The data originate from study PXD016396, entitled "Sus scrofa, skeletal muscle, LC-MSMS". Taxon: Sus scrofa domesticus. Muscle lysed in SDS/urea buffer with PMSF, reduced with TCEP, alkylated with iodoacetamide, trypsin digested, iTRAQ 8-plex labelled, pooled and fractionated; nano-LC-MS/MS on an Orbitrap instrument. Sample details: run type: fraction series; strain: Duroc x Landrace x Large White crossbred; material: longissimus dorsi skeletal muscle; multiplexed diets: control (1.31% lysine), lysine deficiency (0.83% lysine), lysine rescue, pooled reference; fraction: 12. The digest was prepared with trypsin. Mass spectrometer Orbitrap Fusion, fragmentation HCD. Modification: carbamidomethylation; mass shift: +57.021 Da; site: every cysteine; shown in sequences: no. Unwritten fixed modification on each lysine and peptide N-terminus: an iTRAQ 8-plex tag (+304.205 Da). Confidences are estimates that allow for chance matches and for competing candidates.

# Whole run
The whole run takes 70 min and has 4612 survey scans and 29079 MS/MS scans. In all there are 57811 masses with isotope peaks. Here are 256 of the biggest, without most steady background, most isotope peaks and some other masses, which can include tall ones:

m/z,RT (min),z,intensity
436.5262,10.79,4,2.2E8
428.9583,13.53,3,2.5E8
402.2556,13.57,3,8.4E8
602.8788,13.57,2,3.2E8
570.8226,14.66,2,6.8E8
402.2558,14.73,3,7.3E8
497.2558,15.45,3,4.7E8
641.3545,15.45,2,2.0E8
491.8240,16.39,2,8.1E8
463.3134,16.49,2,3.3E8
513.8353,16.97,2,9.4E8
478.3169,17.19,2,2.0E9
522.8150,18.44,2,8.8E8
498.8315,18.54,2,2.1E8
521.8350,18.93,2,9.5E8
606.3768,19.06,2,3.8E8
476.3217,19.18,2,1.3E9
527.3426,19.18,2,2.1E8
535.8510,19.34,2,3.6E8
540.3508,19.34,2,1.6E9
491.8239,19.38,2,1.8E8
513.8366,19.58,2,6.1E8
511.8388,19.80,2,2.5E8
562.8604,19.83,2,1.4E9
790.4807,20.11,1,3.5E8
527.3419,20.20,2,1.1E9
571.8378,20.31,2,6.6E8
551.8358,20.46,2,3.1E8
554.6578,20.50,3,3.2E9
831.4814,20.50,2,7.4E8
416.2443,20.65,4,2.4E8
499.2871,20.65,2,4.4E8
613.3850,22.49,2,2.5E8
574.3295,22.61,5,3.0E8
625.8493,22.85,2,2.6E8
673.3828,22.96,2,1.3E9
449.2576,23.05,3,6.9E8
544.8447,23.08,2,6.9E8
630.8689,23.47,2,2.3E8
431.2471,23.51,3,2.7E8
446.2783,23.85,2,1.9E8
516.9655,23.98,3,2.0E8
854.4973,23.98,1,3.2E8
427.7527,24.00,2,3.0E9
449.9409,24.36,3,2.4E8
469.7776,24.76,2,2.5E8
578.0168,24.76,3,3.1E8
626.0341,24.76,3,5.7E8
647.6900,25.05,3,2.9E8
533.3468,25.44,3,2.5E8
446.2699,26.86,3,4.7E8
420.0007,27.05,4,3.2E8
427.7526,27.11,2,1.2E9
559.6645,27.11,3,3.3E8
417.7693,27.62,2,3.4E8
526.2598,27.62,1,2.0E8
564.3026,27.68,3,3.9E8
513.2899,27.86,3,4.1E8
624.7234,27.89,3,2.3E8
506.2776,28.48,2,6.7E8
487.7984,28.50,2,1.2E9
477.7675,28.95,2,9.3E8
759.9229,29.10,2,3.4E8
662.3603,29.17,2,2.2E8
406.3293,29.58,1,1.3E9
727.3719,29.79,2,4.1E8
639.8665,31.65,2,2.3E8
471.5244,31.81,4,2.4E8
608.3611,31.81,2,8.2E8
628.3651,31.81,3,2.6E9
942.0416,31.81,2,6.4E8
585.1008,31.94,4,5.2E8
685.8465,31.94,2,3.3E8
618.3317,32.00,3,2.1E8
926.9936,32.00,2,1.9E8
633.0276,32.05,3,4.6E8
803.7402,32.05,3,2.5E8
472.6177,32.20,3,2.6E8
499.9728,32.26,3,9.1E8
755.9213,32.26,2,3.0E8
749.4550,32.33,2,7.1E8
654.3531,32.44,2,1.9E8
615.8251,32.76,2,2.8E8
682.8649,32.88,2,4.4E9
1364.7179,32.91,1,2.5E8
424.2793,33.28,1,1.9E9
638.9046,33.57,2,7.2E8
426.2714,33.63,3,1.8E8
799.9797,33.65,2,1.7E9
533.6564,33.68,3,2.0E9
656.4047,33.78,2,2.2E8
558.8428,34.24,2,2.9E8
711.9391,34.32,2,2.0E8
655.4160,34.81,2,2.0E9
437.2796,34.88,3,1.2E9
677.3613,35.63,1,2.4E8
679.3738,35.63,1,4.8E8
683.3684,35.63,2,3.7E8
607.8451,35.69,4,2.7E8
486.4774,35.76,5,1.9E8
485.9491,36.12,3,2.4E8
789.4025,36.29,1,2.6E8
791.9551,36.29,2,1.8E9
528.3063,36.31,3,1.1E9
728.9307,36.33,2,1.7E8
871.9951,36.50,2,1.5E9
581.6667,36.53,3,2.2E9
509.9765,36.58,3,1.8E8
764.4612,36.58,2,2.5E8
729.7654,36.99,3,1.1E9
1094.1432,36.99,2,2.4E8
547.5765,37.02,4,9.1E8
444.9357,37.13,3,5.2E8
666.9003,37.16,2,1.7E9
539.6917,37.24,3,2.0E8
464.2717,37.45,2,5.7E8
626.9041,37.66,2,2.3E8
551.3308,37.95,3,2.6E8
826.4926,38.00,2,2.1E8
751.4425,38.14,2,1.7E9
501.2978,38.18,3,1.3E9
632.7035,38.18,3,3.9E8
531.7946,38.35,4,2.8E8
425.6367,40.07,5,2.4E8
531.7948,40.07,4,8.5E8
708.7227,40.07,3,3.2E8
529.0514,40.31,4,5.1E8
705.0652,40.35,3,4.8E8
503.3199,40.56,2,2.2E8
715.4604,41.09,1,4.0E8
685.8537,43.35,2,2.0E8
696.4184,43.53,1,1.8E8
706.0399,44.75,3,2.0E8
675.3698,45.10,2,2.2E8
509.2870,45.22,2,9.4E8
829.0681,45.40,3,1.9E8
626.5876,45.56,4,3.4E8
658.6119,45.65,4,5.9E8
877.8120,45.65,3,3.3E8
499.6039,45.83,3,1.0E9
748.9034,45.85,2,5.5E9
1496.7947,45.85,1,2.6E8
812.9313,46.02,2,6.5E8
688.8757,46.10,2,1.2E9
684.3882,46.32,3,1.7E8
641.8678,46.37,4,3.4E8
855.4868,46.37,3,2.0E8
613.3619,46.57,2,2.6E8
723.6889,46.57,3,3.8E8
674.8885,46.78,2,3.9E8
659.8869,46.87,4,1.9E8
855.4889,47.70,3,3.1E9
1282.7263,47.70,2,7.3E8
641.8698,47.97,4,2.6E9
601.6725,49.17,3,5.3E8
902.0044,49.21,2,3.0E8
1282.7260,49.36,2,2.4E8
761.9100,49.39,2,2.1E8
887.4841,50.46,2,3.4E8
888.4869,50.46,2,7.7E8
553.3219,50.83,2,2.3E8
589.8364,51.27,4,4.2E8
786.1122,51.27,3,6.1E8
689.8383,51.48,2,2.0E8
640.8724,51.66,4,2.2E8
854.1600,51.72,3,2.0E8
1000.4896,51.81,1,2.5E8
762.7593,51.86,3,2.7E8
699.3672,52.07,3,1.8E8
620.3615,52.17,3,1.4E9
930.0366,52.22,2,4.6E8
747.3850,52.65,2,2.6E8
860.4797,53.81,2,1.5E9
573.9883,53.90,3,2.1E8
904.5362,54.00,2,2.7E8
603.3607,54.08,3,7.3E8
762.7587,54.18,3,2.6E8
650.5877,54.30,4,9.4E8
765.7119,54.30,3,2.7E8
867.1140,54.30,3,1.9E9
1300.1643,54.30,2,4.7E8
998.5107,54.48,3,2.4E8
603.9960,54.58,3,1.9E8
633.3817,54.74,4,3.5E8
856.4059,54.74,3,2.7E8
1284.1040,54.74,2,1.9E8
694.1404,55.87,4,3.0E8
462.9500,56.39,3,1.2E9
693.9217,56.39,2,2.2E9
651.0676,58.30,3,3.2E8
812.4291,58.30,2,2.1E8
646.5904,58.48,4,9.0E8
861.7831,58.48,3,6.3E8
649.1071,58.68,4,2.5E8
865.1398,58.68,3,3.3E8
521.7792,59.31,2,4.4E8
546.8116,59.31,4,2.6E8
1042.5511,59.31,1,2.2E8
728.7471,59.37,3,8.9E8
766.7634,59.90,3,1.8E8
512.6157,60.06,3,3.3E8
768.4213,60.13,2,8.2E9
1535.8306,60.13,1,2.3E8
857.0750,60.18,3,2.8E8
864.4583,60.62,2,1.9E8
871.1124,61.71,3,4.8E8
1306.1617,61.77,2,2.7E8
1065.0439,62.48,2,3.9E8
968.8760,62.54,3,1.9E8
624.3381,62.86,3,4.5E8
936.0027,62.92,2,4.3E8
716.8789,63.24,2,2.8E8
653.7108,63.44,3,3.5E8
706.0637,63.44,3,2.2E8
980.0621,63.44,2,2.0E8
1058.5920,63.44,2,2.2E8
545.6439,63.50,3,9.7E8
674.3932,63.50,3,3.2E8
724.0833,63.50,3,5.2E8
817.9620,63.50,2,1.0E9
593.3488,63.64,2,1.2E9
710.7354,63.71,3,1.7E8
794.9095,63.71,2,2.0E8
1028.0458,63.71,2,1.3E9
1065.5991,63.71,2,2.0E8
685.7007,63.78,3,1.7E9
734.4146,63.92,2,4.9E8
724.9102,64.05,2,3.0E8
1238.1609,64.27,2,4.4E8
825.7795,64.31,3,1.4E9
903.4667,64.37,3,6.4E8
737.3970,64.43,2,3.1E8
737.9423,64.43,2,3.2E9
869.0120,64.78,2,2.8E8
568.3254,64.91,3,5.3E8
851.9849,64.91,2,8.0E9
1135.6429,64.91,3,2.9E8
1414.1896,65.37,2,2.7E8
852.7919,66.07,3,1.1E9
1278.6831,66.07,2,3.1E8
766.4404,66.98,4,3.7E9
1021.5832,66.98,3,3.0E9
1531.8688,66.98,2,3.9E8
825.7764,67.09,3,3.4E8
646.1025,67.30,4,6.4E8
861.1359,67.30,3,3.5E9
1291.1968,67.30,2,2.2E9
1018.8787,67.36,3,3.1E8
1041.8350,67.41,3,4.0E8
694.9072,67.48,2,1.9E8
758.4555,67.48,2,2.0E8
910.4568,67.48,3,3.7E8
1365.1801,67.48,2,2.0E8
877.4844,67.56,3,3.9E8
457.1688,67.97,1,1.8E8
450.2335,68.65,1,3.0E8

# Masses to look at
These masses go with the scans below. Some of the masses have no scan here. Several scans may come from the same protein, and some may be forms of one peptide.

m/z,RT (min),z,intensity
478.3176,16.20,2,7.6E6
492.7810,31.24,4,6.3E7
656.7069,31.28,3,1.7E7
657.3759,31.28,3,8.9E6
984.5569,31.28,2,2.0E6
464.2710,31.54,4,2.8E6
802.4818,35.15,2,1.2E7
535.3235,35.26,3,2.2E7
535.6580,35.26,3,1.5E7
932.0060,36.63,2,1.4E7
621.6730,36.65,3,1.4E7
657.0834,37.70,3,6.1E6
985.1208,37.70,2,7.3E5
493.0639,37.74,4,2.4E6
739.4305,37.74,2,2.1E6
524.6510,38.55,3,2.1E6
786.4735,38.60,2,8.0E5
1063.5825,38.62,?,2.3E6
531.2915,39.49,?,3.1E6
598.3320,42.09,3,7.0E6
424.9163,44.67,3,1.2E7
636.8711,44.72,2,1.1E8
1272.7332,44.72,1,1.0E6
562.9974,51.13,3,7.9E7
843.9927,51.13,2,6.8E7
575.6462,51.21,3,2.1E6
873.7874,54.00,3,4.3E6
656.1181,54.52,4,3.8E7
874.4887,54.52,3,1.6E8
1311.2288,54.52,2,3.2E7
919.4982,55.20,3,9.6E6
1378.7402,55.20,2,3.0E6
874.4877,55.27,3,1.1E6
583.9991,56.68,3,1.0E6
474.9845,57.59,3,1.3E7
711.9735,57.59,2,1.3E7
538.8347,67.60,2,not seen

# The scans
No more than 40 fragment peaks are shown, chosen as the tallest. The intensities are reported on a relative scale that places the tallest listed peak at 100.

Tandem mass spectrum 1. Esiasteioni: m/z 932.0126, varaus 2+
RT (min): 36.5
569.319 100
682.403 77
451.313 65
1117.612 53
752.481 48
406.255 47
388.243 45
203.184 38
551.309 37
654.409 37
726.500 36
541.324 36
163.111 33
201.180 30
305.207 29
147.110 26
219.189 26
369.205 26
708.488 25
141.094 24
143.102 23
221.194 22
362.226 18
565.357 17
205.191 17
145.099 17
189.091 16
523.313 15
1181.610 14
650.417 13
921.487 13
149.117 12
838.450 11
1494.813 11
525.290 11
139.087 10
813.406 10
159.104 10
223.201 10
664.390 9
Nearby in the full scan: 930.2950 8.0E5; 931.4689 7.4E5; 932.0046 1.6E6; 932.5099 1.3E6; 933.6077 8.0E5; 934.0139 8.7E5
Proposed sequence: TYIPVM[Oxidation]SGENK, 99%
Peak assignments:
* 406.255 = b1
* 451.313 = y1
* 541.324 = a2
* 551.309 = b2-H2O
* 565.357 = y2
* 569.319 = b2
* 654.409 = a3
* 664.390 = b3-H2O
* 682.403 = b3
* 838.450 = y5
* 921.487 = y6-CH4SO
* 1117.612 = y8-CH4SO
* 1181.610 = y8

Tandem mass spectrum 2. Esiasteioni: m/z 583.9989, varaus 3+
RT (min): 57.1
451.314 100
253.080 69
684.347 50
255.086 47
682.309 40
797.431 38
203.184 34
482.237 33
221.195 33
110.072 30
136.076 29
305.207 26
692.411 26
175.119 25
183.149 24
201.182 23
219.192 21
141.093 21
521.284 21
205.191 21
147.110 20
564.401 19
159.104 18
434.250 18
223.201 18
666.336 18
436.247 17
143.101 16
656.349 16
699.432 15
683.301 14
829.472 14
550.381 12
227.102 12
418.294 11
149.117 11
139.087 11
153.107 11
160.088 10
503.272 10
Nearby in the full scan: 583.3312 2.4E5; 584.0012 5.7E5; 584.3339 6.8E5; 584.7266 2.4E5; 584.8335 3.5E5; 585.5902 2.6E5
Proposed sequence: ESYIIEM[Oxidation]LK, 99%
Peak assignments:
* 136.076 = Y immonium
* 434.250 = b1
* 451.314 = y1
* 503.272 = b2-H2O
* 521.284 = b2
* 564.401 = y2
* 656.349 = a3
* 666.336 = b3-H2O
* 684.347 = b3
* 797.431 = b4

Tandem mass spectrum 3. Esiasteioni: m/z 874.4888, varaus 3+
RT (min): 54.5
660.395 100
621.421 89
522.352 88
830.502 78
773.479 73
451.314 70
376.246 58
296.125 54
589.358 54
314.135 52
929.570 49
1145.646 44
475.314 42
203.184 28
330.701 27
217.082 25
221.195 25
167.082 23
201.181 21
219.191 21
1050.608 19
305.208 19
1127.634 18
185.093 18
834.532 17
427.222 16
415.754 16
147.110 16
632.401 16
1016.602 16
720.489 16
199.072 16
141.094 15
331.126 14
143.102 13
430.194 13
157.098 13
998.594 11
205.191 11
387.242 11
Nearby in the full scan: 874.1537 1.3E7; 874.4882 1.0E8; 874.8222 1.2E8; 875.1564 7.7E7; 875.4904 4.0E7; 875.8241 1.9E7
Proposed sequence: AVNAIGVSEPSEISENVVAK, 99%
Peak assignments:
* 157.098 = int GV
* 167.082 = int PS-H2O
* 185.093 = int PS
* 199.072 = int SE-H2O
* 217.082 = int SE
* 296.125 = int SEP-H2O
* 314.135 = int SEP
* 331.126 = int SEN
* 376.246 = b1
* 430.194 = int SENV
* 451.314 = y1
* 475.314 = b2
* 522.352 = y2
* 589.358 = b3
* 621.421 = y3
* 632.401 = a4
* 660.395 = b4
* 720.489 = y4
* 773.479 = b5
* 830.502 = b6
* 834.532 = y5
* 929.570 = b7
* 998.594 = b8-H2O
* 1016.602 = b8
* 1050.608 = y7
* 1127.634 = b9-H2O
* 1145.646 = b9

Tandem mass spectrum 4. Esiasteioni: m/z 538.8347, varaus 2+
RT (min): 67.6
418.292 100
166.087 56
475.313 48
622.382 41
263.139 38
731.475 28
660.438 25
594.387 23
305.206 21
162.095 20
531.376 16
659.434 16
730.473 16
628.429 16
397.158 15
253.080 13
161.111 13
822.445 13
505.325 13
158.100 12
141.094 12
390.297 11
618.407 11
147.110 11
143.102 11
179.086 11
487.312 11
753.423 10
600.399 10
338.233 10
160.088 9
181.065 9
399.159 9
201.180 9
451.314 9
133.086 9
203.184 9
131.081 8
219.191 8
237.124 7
Proposed sequence: LSIPVPF, 95%
Peak assignments:
* 166.087 = y1
* 263.139 = y2
* 390.297 = a1
* 418.292 = b1
* 487.312 = b2-H2O
* 505.325 = b2
* 600.399 = b3-H2O
* 618.407 = b3

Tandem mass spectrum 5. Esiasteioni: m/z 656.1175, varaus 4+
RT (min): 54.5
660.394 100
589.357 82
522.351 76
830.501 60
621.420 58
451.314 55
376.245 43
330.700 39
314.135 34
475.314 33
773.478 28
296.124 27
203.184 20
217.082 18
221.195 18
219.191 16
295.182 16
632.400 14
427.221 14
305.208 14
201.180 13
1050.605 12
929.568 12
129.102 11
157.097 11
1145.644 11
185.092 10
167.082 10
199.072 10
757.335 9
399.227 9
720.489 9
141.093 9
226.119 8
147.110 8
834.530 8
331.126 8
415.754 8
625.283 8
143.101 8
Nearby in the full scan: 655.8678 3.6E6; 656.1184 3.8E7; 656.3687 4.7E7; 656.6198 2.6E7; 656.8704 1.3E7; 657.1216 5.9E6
The same neutral mass as scan 3, in a different charge state and at about the same time. Shared peaks include that scan's b7, b9, y1, y2, y3, y4, y5 and y7.
Proposed sequence: AVNAIGVSEPSEISENVVAK, 99%
Peak assignments:
* 129.102 = int GV-CO
* 157.097 = int GV
* 167.082 = int PS-H2O
* 185.092 = int PS
* 199.072 = int SE-H2O
* 217.082 = int SE
* 296.124 = int SEP-H2O
* 314.135 = int SEP
* 376.245 = b1
* 451.314 = y1
* 475.314 = b2
* 522.351 = y2
* 589.357 = b3
* 621.420 = y3
* 632.400 = a4
* 660.394 = b4
* 720.489 = y4
* 773.478 = b5
* 830.501 = b6
* 834.530 = y5
* 929.568 = b7
* 1050.605 = y7
* 1145.644 = b9

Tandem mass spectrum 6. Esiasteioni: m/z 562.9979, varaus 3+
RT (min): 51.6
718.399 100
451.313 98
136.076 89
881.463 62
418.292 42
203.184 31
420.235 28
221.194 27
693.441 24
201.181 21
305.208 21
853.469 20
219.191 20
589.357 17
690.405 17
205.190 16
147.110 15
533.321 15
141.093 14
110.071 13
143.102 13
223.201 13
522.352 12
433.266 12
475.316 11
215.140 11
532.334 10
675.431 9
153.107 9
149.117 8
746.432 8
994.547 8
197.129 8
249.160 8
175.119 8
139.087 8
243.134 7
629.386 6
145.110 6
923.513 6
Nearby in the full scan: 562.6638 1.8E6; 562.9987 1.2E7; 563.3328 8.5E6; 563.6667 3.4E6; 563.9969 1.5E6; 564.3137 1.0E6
Proposed sequence: IGGGEYIELK, 99%
Peak assignments:
* 136.076 = Y immonium
* 215.140 = int IE-CO
* 243.134 = int IE
* 418.292 = b1
* 451.313 = y1
* 475.316 = b2
* 532.334 = b3
* 589.357 = b4
* 675.431 = y3-H2O
* 690.405 = a5
* 693.441 = y3
* 718.399 = b5
* 853.469 = a6
* 881.463 = b6
* 994.547 = b7

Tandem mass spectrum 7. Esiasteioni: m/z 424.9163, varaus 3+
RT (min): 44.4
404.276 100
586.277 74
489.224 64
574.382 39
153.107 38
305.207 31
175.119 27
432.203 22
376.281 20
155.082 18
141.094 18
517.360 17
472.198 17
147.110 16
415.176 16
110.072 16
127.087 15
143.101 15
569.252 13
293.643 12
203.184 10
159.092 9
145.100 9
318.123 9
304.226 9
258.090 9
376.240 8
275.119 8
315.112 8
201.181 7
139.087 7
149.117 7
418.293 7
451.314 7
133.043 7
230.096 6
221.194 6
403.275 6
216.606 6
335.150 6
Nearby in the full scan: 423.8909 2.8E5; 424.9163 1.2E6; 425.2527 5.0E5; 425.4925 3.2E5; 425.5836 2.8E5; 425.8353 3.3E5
Proposed sequence: VIGLPGPCR, 99%
Peak assignments:
* 127.087 = int PG-CO
* 133.043 = C(cam) immonium
* 155.082 = int PG
* 175.119 = y1
* 216.606 = y3++
* 230.096 = int PC-CO
* 258.090 = int PC
* 293.643 = y5++
* 315.112 = int GPC
* 318.123 = y2-NH3
* 335.150 = y2
* 415.176 = y3-NH3
* 432.203 = y3
* 472.198 = y4-NH3
* 489.224 = y4
* 517.360 = b2
* 569.252 = y5-NH3
* 574.382 = b3
* 586.277 = y5

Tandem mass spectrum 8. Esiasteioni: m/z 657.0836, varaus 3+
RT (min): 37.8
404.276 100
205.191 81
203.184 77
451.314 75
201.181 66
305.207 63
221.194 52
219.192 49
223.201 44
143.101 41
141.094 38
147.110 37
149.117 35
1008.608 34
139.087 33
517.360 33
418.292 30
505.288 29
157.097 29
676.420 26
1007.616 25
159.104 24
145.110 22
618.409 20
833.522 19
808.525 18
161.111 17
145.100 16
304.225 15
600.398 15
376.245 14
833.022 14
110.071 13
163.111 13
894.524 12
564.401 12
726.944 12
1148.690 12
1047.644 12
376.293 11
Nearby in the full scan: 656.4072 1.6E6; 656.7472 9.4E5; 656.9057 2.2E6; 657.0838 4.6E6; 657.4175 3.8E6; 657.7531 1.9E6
Proposed sequence: VITPEEIKK, 98%
Peak assignments:
* 404.276 = b1
* 451.314 = y1
* 517.360 = b2
* 600.398 = b3-H2O
* 618.409 = b3
* 676.420 = y6++
* 726.944 = y7++

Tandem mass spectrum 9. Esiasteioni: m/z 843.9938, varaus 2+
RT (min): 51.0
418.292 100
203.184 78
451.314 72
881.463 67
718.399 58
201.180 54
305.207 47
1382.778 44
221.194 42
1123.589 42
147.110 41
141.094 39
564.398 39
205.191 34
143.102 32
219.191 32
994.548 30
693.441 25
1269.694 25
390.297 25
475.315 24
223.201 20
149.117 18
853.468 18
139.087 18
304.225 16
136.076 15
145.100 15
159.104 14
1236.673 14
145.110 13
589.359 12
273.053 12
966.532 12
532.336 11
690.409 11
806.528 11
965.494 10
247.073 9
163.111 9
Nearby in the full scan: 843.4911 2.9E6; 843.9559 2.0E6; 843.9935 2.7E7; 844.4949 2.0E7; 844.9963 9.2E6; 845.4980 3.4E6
Same neutral mass as scan 6, at another charge. Shared peaks include scan 6's b2, b3, b4, b5, b6, b7, y1 and y3.
Proposed sequence: IGGGEYIELK, 99%
Peak assignments:
* 136.076 = Y immonium
* 390.297 = a1
* 418.292 = b1
* 451.314 = y1
* 475.315 = b2
* 532.336 = b3
* 564.398 = y2
* 589.359 = b4
* 690.409 = a5
* 693.441 = y3
* 718.399 = b5
* 806.528 = y4
* 853.468 = a6
* 881.463 = b6
* 994.548 = b7
* 1123.589 = b8
* 1236.673 = b9
* 1269.694 = y9

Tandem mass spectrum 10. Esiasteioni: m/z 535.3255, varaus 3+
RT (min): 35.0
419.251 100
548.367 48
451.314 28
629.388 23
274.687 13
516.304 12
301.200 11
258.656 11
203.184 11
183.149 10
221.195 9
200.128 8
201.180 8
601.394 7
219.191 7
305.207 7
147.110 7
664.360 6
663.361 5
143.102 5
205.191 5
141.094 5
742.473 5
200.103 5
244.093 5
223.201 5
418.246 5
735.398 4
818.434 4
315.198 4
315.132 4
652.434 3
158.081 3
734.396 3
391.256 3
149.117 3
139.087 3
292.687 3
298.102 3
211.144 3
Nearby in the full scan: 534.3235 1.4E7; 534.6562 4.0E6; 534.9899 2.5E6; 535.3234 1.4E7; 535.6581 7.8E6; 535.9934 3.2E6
Proposed sequence: NPIIAQDPK, 99%
Peak assignments:
* 183.149 = int PI-CO
* 200.103 = int AQ
* 211.144 = int PI
* 244.093 = int QD
* 274.687 = y2++
* 305.207 = tag ion
* 391.256 = a1
* 419.251 = b1
* 451.314 = y1
* 516.304 = b2
* 548.367 = y2
* 601.394 = a3
* 629.388 = b3
* 742.473 = b4

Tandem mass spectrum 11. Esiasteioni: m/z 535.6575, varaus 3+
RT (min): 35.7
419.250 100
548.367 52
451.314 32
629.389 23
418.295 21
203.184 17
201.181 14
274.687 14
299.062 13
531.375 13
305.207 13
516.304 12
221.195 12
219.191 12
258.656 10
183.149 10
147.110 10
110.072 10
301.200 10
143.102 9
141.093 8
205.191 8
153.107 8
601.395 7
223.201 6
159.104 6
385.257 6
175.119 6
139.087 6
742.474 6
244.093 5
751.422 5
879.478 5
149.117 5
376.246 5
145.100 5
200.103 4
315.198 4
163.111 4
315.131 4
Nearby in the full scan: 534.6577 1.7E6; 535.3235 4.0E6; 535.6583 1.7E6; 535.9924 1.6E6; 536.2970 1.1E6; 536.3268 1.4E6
Proposed sequence: NPIIAQDPK isolated at M+1, 99%
Peak assignments:
* 200.103 = int AQ
* 244.093 = int QD
* 274.687 = y2++
* 419.250 = b1
* 451.314 = y1
* 516.304 = b2
* 548.367 = y2
* 601.395 = a3
* 629.389 = b3
* 742.474 = b4

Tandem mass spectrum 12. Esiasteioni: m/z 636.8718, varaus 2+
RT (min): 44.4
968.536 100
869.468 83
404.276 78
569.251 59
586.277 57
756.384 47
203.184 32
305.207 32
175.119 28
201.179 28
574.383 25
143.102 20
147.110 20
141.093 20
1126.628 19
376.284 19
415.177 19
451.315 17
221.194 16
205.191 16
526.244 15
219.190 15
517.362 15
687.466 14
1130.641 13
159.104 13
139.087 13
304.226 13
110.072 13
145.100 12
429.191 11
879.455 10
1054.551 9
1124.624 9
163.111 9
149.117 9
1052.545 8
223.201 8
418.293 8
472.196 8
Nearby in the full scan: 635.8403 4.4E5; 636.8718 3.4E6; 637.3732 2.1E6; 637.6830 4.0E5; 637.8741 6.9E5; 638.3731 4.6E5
Same neutral mass as scan 7, at another charge and at about the same time. Recurring here: that scan's b2, b3, y1 and y5.
Proposed sequence: VIGLPGPCR, 98%
Peak assignments:
* 175.119 = y1
* 376.284 = a1
* 404.276 = b1
* 415.177 = y3-NH3
* 472.196 = y4-NH3
* 517.362 = b2
* 569.251 = y5-NH3
* 574.383 = b3
* 586.277 = y5
* 687.466 = b4
* 756.384 = y7
* 869.468 = y8

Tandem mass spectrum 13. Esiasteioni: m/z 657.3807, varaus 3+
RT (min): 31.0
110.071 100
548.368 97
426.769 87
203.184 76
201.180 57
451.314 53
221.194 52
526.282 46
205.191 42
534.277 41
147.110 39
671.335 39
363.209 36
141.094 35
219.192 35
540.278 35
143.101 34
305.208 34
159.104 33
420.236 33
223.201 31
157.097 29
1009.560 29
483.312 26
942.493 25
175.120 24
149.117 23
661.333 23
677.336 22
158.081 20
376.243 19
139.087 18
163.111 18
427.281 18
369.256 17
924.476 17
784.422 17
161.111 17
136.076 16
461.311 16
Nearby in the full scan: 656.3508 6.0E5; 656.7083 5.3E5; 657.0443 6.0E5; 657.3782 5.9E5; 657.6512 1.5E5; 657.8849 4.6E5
Proposed sequence: NDHISAHLEVPK isolated at M+2, 90%
Peak assignments:
* 110.071 = H immonium
* 305.208 = tag ion
* 451.314 = y1
* 534.277 = b2
* 540.278 = b7++
* 548.368 = y2
* 661.333 = b9++
* 671.335 = b3
* 784.422 = b4
* 924.476 = b6-H2O
* 942.493 = b6

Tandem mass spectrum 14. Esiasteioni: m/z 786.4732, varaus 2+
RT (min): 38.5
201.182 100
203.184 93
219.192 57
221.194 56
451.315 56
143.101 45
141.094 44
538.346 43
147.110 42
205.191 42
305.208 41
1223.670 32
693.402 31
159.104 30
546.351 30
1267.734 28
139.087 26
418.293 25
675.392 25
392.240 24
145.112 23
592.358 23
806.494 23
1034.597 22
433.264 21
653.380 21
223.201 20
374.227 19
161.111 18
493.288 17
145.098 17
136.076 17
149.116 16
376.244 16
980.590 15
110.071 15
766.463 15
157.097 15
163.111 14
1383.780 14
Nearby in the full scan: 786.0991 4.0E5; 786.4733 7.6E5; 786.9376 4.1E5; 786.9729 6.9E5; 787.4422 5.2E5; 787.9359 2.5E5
Proposed sequence: STVTIIDSK, 99%
Peak assignments:
* 305.208 = tag ion
* 392.240 = b1
* 451.315 = y1
* 493.288 = b2
* 538.346 = y2
* 592.358 = b3
* 653.380 = y3
* 675.392 = b4-H2O
* 693.402 = b4
* 766.463 = y4
* 806.494 = b5
* 980.590 = y6
* 1034.597 = b7

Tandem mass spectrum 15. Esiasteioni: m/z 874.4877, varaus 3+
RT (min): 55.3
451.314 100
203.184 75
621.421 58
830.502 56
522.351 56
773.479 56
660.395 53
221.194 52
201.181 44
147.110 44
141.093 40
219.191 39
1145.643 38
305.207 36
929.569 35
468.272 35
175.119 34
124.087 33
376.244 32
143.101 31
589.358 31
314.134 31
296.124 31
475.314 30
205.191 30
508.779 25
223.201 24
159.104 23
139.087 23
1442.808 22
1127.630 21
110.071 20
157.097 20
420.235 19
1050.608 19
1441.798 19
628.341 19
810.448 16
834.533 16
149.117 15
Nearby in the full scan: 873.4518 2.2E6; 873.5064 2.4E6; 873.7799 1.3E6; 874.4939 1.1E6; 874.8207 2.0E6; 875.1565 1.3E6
The same neutral mass as scan 5, at another charge. Recurring here: that scan's b6, b7, b9, y1, y2, y3, y5 and y7.
Proposed sequence: AVNAIGVSEPSEISENVVAK, 99%
Peak assignments:
* 157.097 = int GV
* 296.124 = int SEP-H2O
* 314.134 = int SEP
* 376.244 = b1
* 451.314 = y1
* 475.314 = b2
* 522.351 = y2
* 589.358 = b3
* 621.421 = y3
* 660.395 = b4
* 773.479 = b5
* 830.502 = b6
* 834.533 = y5
* 929.569 = b7
* 1050.608 = y7
* 1127.630 = b9-H2O
* 1145.643 = b9

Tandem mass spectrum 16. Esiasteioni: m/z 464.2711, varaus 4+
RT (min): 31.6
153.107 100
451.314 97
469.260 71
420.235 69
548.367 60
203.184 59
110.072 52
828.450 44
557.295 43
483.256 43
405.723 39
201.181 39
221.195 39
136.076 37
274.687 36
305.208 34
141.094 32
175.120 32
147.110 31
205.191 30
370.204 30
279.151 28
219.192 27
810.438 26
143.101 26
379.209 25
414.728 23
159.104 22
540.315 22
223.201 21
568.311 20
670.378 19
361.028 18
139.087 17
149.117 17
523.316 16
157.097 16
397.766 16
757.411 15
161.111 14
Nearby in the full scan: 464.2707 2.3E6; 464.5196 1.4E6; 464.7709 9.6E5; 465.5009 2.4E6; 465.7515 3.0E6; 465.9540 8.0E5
Proposed sequence: DHISAHLEVPK, 99%
Peak assignments:
* 110.072 = H immonium
* 274.687 = y2++
* 279.151 = b2++
* 370.204 = b4-H2O++
* 379.209 = b4++
* 405.723 = b5-H2O++
* 414.728 = b5++
* 420.235 = b1
* 451.314 = y1
* 483.256 = b6++
* 548.367 = y2
* 557.295 = b2
* 670.378 = b3
* 757.411 = b4
* 810.438 = b5-H2O
* 828.450 = b5

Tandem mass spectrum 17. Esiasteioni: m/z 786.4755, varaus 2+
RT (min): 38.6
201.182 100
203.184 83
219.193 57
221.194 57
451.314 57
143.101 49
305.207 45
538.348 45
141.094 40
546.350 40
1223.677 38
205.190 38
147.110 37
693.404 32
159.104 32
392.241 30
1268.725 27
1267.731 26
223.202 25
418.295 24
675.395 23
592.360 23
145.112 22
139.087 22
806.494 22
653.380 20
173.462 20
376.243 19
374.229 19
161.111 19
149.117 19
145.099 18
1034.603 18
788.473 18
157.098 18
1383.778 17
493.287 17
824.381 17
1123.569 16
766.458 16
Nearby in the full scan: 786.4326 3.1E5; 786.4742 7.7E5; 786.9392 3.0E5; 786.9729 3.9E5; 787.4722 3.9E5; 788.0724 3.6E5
Same precursor as scan 14 and at about the same time. Shared peaks include scan 14's b3, b4, b5, b7, y1, y2, y3 and y4.
Proposed sequence: STVTIIDSK, 99%
Peak assignments:
* 392.241 = b1
* 451.314 = y1
* 493.287 = b2
* 538.348 = y2
* 592.360 = b3
* 653.380 = y3
* 675.395 = b4-H2O
* 693.404 = b4
* 766.458 = y4
* 788.473 = b5-H2O
* 806.494 = b5
* 1034.603 = b7

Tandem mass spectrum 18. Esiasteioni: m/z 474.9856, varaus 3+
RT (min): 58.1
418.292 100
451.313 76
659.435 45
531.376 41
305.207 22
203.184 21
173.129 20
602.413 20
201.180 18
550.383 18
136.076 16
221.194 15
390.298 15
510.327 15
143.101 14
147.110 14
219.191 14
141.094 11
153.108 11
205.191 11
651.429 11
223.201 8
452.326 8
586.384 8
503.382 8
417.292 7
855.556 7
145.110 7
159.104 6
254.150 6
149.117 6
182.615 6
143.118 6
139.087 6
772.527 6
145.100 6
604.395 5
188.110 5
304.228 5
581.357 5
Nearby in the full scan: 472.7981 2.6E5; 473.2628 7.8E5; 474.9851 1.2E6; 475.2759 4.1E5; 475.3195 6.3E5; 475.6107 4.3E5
Proposed sequence: LLAGLTVK, 99%
Peak assignments:
* 390.298 = a1
* 418.292 = b1
* 451.313 = y1
* 503.382 = a2
* 531.376 = b2
* 550.383 = y2
* 602.413 = b3
* 651.429 = y3
* 659.435 = b4
* 855.556 = b6-H2O

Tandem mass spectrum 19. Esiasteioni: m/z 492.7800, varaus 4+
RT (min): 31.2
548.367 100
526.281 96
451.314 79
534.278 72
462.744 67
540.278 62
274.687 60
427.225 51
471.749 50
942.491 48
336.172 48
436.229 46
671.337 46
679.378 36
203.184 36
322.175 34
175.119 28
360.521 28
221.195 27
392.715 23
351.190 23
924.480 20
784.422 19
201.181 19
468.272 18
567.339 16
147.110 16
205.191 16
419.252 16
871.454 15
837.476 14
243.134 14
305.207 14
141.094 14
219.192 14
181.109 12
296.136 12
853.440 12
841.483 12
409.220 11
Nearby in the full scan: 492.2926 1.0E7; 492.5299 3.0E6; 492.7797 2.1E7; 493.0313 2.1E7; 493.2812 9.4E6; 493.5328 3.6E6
Against scan 16, the neutral mass is about 114.04 Da heavier. Recurring here: scan 16's y1, y2 and y2++. Shifted by that mass, divided by the ion's charge: scan 16's b1 to 534.278 (b2 here), b2 to 671.337 (b3 here), b2++ to 336.172 (b3++ here), b3 to 784.422 (b4 here), b4 to 871.454 (b5 here).
Proposed sequence: NDHISAHLEVPK, 99%
Peak assignments:
* 243.134 = int LE
* 274.687 = y2++
* 296.136 = int SAH
* 336.172 = b3++
* 360.521 = b7+++
* 392.715 = b4++
* 409.220 = int HISA
* 419.252 = b1
* 427.225 = b5-H2O++
* 436.229 = b5++
* 451.314 = y1
* 462.744 = b6-H2O++
* 471.749 = b6++
* 534.278 = b2
* 540.278 = b7++
* 548.367 = y2
* 671.337 = b3
* 784.422 = b4
* 853.440 = b5-H2O
* 871.454 = b5
* 924.480 = b6-H2O
* 942.491 = b6

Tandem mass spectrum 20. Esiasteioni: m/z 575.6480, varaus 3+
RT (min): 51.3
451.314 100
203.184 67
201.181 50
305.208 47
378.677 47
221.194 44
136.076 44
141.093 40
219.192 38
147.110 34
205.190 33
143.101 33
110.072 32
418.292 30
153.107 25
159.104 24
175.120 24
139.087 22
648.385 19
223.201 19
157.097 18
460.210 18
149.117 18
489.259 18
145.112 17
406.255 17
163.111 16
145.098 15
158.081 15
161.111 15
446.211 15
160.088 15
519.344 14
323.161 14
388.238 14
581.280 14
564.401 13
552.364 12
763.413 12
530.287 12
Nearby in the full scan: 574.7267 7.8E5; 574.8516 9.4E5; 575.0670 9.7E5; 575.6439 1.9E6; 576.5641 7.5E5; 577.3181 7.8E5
Proposed sequence: no confident match

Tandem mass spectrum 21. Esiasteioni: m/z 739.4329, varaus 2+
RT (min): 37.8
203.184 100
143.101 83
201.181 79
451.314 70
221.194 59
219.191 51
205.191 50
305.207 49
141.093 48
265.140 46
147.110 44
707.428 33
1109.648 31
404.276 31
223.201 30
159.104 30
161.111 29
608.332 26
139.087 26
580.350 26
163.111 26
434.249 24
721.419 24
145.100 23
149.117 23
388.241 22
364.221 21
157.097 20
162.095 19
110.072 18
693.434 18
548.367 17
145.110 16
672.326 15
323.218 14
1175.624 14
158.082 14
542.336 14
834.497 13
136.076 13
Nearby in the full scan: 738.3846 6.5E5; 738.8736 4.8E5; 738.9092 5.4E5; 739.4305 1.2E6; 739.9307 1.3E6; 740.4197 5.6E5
Proposed sequence: M[Oxidation]GYIIEK, 40%
Peak assignments:
* 136.076 = Y immonium
* 451.314 = y1
* 580.350 = y2
* 608.332 = b3-CH4SO
* 672.326 = b3
* 693.434 = y3
* 707.428 = parent-CH4SO++
* 721.419 = b4-CH4SO
* 834.497 = b5-CH4SO

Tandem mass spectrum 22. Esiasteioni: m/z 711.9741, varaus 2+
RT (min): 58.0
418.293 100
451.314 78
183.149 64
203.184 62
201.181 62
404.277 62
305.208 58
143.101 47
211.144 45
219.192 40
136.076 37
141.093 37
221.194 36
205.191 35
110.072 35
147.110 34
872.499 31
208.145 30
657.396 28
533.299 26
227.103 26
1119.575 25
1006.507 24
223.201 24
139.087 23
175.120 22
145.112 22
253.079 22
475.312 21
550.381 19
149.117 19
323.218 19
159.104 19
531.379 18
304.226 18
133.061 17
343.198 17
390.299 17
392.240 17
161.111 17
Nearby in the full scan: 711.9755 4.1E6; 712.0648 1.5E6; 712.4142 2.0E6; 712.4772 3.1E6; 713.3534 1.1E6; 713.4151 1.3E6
The same neutral mass as scan 18, at another charge and at about the same time. Recurring here: scan 18's b1, b2, y1 and y2.
Proposed sequence: LLAGLTVK, 95%
Peak assignments:
* 390.299 = a1
* 418.293 = b1
* 451.314 = y1
* 531.379 = b2
* 550.381 = y2

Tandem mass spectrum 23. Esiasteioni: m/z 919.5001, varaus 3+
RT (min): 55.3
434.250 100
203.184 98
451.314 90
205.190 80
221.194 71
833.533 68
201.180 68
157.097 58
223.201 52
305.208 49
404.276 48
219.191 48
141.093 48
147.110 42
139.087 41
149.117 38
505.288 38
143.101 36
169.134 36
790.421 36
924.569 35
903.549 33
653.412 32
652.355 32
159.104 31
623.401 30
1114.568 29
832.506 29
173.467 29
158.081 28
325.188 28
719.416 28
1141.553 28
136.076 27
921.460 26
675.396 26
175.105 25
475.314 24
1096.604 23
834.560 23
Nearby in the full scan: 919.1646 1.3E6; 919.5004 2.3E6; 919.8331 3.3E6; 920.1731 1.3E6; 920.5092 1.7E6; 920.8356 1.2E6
Proposed sequence: VAAEN[Deamidated]MYGVGEPVQATPITAK isolated at M+1, 70%
Peak assignments:
* 136.076 = Y immonium
* 325.188 = int PVQ
* 404.276 = b1
* 451.314 = y1
* 475.314 = b2
* 623.401 = y3
* 675.396 = b4
* 790.421 = b5
* 833.533 = y5
* 921.460 = b6
* 1141.553 = b8

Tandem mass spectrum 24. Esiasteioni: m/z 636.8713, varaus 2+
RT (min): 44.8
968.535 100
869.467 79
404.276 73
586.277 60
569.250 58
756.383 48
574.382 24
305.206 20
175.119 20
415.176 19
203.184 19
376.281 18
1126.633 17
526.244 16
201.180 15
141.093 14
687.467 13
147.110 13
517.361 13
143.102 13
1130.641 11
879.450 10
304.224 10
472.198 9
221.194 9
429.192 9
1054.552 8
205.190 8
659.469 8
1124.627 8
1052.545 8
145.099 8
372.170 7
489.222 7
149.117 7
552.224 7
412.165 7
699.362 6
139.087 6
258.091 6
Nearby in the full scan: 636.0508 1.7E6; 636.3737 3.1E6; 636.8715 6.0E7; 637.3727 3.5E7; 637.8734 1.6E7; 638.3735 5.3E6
Same neutral mass as scan 7, at another charge and at about the same time. Recurring here: that scan's b2, b3, y1, y4 and y5.
Proposed sequence: VIGLPGPCR, 99%
Peak assignments:
* 175.119 = y1
* 258.091 = int PC
* 376.281 = a1
* 404.276 = b1
* 412.165 = int PGPC
* 415.176 = y3-NH3
* 472.198 = y4-NH3
* 489.222 = y4
* 517.361 = b2
* 569.250 = y5-NH3
* 574.382 = b3
* 586.277 = y5
* 687.467 = b4
* 699.362 = y6
* 756.383 = y7
* 869.467 = y8

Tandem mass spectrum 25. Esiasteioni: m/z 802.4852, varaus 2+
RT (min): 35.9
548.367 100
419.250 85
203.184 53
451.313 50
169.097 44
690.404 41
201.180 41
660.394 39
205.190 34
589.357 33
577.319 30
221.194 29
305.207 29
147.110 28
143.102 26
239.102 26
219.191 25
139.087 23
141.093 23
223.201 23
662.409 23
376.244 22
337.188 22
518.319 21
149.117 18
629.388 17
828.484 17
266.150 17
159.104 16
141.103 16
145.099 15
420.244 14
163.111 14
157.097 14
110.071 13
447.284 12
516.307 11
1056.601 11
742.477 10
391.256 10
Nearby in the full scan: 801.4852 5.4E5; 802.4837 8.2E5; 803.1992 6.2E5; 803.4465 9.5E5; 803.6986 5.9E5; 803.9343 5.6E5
Same neutral mass as scan 10, at another charge. The peaks in common include scan 10's b1, b2, b3, b4, y1 and y2.
Proposed sequence: NPIIAQDPK, 99%
Peak assignments:
* 391.256 = a1
* 419.250 = b1
* 451.313 = y1
* 516.307 = b2
* 548.367 = y2
* 629.388 = b3
* 742.477 = b4
* 1056.601 = b7

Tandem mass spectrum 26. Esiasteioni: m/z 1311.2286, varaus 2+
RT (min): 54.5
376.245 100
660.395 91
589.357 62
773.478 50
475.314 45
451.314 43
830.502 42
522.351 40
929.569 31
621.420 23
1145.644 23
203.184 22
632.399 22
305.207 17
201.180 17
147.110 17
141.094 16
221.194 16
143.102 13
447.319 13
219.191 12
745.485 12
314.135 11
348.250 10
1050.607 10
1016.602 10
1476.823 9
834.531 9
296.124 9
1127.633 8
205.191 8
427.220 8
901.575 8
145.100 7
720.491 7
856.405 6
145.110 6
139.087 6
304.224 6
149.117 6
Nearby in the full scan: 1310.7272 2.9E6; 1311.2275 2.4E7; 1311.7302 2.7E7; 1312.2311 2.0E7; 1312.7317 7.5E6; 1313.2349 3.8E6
The same neutral mass as scan 15, in a different charge state. Recurring here: that scan's b6, b7, b9, y1, y2, y3, y5 and y7.
Proposed sequence: AVNAIGVSEPSEISENVVAK, 99%
Peak assignments:
* 296.124 = int SEP-H2O
* 314.135 = int SEP
* 348.250 = a1
* 376.245 = b1
* 427.220 = int PSEI
* 447.319 = a2
* 451.314 = y1
* 475.314 = b2
* 522.351 = y2
* 589.357 = b3
* 621.420 = y3
* 632.399 = a4
* 660.395 = b4
* 720.491 = y4
* 745.485 = a5
* 773.478 = b5
* 830.502 = b6
* 834.531 = y5
* 901.575 = a7
* 929.569 = b7
* 1016.602 = b8
* 1050.607 = y7
* 1127.633 = b9-H2O
* 1145.644 = b9
* 1476.823 = y11

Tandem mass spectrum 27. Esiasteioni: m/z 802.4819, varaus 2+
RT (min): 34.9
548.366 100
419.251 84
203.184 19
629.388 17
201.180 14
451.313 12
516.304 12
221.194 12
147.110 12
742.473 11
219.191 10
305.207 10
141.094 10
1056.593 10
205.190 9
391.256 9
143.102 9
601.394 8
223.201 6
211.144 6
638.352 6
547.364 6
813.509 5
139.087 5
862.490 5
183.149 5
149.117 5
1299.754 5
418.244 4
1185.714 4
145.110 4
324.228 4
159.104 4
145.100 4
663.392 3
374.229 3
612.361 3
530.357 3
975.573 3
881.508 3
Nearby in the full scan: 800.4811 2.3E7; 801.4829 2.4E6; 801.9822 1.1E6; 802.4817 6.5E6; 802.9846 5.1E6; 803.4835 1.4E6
Same neutral mass as scan 10, at another charge and at about the same time. Shared peaks include that scan's b1, b2, b3, b4, y1 and y2.
Proposed sequence: NPIIAQDPK, 99%
Peak assignments:
* 183.149 = int PI-CO
* 211.144 = int PI
* 324.228 = int PII
* 391.256 = a1
* 419.251 = b1
* 451.313 = y1
* 516.304 = b2
* 530.357 = y2-H2O
* 548.366 = y2
* 601.394 = a3
* 612.361 = b3-NH3
* 629.388 = b3
* 663.392 = y3
* 742.473 = b4
* 813.509 = b5
* 862.490 = y5
* 975.573 = y6
* 1056.593 = b7
* 1185.714 = y8

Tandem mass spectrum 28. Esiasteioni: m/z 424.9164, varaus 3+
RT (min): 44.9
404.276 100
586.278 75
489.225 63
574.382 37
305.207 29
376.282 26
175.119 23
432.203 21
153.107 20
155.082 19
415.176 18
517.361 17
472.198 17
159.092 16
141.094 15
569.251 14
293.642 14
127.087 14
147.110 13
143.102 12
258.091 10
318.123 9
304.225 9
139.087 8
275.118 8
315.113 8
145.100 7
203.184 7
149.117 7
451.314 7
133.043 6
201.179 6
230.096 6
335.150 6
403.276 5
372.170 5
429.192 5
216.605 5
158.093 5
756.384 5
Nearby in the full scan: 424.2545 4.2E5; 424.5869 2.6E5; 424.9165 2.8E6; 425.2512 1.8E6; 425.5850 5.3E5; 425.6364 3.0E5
Same precursor as scan 7. The peaks in common include that scan's b3, y1, y2, y3, y3++, y4, y5 and y5++.
Proposed sequence: VIGLPGPCR, 99%
Peak assignments:
* 127.087 = int PG-CO
* 133.043 = C(cam) immonium
* 155.082 = int PG
* 158.093 = y1-NH3
* 175.119 = y1
* 216.605 = y3++
* 230.096 = int PC-CO
* 258.091 = int PC
* 293.642 = y5++
* 315.113 = int GPC
* 318.123 = y2-NH3
* 335.150 = y2
* 376.282 = a1
* 415.176 = y3-NH3
* 432.203 = y3
* 472.198 = y4-NH3
* 489.225 = y4
* 517.361 = b2
* 569.251 = y5-NH3
* 574.382 = b3
* 586.278 = y5
* 756.384 = y7

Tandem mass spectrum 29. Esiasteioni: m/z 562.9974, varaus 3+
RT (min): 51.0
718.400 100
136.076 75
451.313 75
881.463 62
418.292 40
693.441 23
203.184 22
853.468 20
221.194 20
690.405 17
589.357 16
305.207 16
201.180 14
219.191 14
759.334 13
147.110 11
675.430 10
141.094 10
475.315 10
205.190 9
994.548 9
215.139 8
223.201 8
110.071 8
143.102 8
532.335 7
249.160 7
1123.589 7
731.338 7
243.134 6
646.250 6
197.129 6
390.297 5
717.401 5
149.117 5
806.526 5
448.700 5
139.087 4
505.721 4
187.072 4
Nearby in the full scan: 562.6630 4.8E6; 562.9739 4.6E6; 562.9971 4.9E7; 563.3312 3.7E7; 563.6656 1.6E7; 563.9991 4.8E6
The same precursor as scan 6. The peaks in common include that scan's b2, b3, b4, b5, b6, b7, y1 and y3.
Proposed sequence: IGGGEYIELK, 99%
Peak assignments:
* 136.076 = Y immonium
* 187.072 = int GE
* 215.139 = int IE-CO
* 243.134 = int IE
* 390.297 = a1
* 418.292 = b1
* 451.313 = y1
* 475.315 = b2
* 532.335 = b3
* 589.357 = b4
* 675.430 = y3-H2O
* 690.405 = a5
* 693.441 = y3
* 718.400 = b5
* 806.526 = y4
* 853.468 = a6
* 881.463 = b6
* 994.548 = b7
* 1123.589 = b8

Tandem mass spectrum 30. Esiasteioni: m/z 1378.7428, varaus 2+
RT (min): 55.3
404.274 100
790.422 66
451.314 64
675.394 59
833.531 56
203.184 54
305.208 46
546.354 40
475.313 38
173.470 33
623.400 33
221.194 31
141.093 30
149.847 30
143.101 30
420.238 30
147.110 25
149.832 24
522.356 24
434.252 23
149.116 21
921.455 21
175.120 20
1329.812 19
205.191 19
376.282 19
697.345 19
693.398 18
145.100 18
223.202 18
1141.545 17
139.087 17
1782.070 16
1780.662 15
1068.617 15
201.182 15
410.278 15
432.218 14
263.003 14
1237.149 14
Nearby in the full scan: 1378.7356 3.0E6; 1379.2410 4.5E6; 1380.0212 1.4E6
Proposed sequence: VAAEN[Deamidated]MYGVGEPVQATPITAK isolated at M+1, 90%
Peak assignments:
* 305.208 = tag ion
* 376.282 = a1
* 404.274 = b1
* 451.314 = y1
* 475.313 = b2
* 522.356 = y2
* 546.354 = b3
* 623.400 = y3
* 675.394 = b4
* 790.422 = b5
* 833.531 = y5
* 921.455 = b6
* 1141.545 = b8
* 1329.812 = y10

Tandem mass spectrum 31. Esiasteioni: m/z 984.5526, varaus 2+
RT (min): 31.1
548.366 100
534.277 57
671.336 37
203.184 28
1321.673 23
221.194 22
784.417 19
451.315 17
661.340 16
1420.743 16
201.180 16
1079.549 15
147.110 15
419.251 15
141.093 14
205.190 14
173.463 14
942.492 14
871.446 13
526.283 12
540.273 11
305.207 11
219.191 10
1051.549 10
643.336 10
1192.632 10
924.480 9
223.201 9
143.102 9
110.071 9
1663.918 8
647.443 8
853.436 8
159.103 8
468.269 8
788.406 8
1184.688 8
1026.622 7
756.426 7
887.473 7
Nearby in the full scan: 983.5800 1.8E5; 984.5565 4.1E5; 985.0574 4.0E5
Same neutral mass as scan 19, at another charge and at about the same time. Shared peaks include that scan's b2, b3, b4, b5, b6, b7++, y1 and y2.
Proposed sequence: NDHISAHLEVPK, 99%
Peak assignments:
* 110.071 = H immonium
* 419.251 = b1
* 451.315 = y1
* 534.277 = b2
* 540.273 = b7++
* 548.366 = y2
* 643.336 = a3
* 647.443 = y3
* 661.340 = b9++
* 671.336 = b3
* 756.426 = a4
* 784.417 = b4
* 853.436 = b5-H2O
* 871.446 = b5
* 924.480 = b6-H2O
* 942.492 = b6
* 1026.622 = y6
* 1051.549 = a7
* 1079.549 = b7
* 1184.688 = y8
* 1192.632 = b8
* 1321.673 = b9
* 1420.743 = b10

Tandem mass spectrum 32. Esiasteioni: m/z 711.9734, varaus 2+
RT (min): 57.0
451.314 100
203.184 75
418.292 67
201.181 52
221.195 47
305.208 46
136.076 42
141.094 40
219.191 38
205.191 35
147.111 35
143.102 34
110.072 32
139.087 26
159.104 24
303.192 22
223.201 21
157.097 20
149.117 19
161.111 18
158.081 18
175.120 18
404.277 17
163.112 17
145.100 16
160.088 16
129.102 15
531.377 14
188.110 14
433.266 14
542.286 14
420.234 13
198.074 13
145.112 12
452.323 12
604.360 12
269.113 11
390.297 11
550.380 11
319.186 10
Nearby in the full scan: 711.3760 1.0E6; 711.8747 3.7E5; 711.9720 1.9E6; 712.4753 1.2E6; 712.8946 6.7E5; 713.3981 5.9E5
The same precursor as scan 22. The peaks in common include that scan's b1, b2, y1 and y2.
Proposed sequence: LLAGLTVK, 95%
Peak assignments:
* 390.297 = a1
* 418.292 = b1
* 451.314 = y1
* 531.377 = b2
* 550.380 = y2

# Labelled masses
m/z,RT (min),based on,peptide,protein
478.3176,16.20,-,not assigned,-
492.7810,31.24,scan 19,NDHISAHLEVPK,Titin (A0A480SN35)
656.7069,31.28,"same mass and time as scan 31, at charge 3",NDHISAHLEVPK,Titin (A0A480SN35)
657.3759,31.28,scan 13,NDHISAHLEVPK isolated at M+2,Titin (A0A480SN35)
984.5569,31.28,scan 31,NDHISAHLEVPK,Titin (A0A480SN35)
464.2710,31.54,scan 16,DHISAHLEVPK,Titin (A0A480SN35)
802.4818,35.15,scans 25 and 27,NPIIAQDPK,Titin (A0A480SN35)
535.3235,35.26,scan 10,NPIIAQDPK,Titin (A0A480SN35)
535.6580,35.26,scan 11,NPIIAQDPK isolated at M+1,Titin (A0A480SN35)
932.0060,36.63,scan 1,TYIPVM[Oxidation]SGENK,Titin (A0A480SN35)
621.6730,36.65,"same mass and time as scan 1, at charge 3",TYIPVM[Oxidation]SGENK,Titin (A0A480SN35)
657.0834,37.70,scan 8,VITPEEIKK,Titin (A0A480SN35)
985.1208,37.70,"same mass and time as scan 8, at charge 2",VITPEEIKK,Titin (A0A480SN35)
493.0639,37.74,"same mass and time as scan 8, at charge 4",VITPEEIKK,Titin (A0A480SN35)
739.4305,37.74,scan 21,M[Oxidation]GYIIEK (only a guess),"Titin (A0A480SN35), if the peptide is right"
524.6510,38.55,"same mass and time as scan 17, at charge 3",STVTIIDSK,Titin (A0A480SN35)
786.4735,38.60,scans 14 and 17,STVTIIDSK,Titin (A0A480SN35)
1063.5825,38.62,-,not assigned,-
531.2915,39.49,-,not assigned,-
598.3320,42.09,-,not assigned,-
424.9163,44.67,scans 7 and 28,VIGLPGPCR,Titin (A0A480SN35)
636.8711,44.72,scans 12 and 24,VIGLPGPCR,Titin (A0A480SN35)
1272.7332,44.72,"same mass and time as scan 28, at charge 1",VIGLPGPCR,Titin (A0A480SN35)
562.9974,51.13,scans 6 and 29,IGGGEYIELK,Titin (A0A480SN35)
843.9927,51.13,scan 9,IGGGEYIELK,Titin (A0A480SN35)
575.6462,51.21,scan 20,not assigned,-
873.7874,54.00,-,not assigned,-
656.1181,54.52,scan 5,AVNAIGVSEPSEISENVVAK,Titin (A0A480SN35)
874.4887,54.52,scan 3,AVNAIGVSEPSEISENVVAK,Titin (A0A480SN35)
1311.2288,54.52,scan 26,AVNAIGVSEPSEISENVVAK,Titin (A0A480SN35)
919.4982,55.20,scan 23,VAAEN[Deamidated]MYGVGEPVQATPITAK isolated at M+1 (uncertain),"Titin (A0A480SN35), if the peptide is right"
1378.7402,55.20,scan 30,VAAEN[Deamidated]MYGVGEPVQATPITAK isolated at M+1,Titin (A0A480SN35)
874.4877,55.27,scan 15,AVNAIGVSEPSEISENVVAK,Titin (A0A480SN35)
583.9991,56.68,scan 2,ESYIIEM[Oxidation]LK,Titin (A0A480SN35)
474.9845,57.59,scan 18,LLAGLTVK,Titin (A0A480SN35)
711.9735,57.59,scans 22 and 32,LLAGLTVK,Titin (A0A480SN35)
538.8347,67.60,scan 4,LSIPVPF,Titin (A0A480SN35)

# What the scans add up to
- Scans 1, 2, 3, 4, 5, 6, 7, 8, 9, 10, 11, 12, 13, 14, 15, 16, 17, 18, 19, 22, 24, 25, 26, 27, 28, 29, 30, 31 and 32: 13 peptides of Titin (A0A480SN35). These scans cover residues 8471-8478, 8521-8529, 8632-8652, 8791-8799, 9137-9156, 9179-9185, 9212-9223, 9251-9259, 9300-9310, 9334-9352 and 9494-9502 of its 28113 residues. Scans 21 and 23 may belong here too.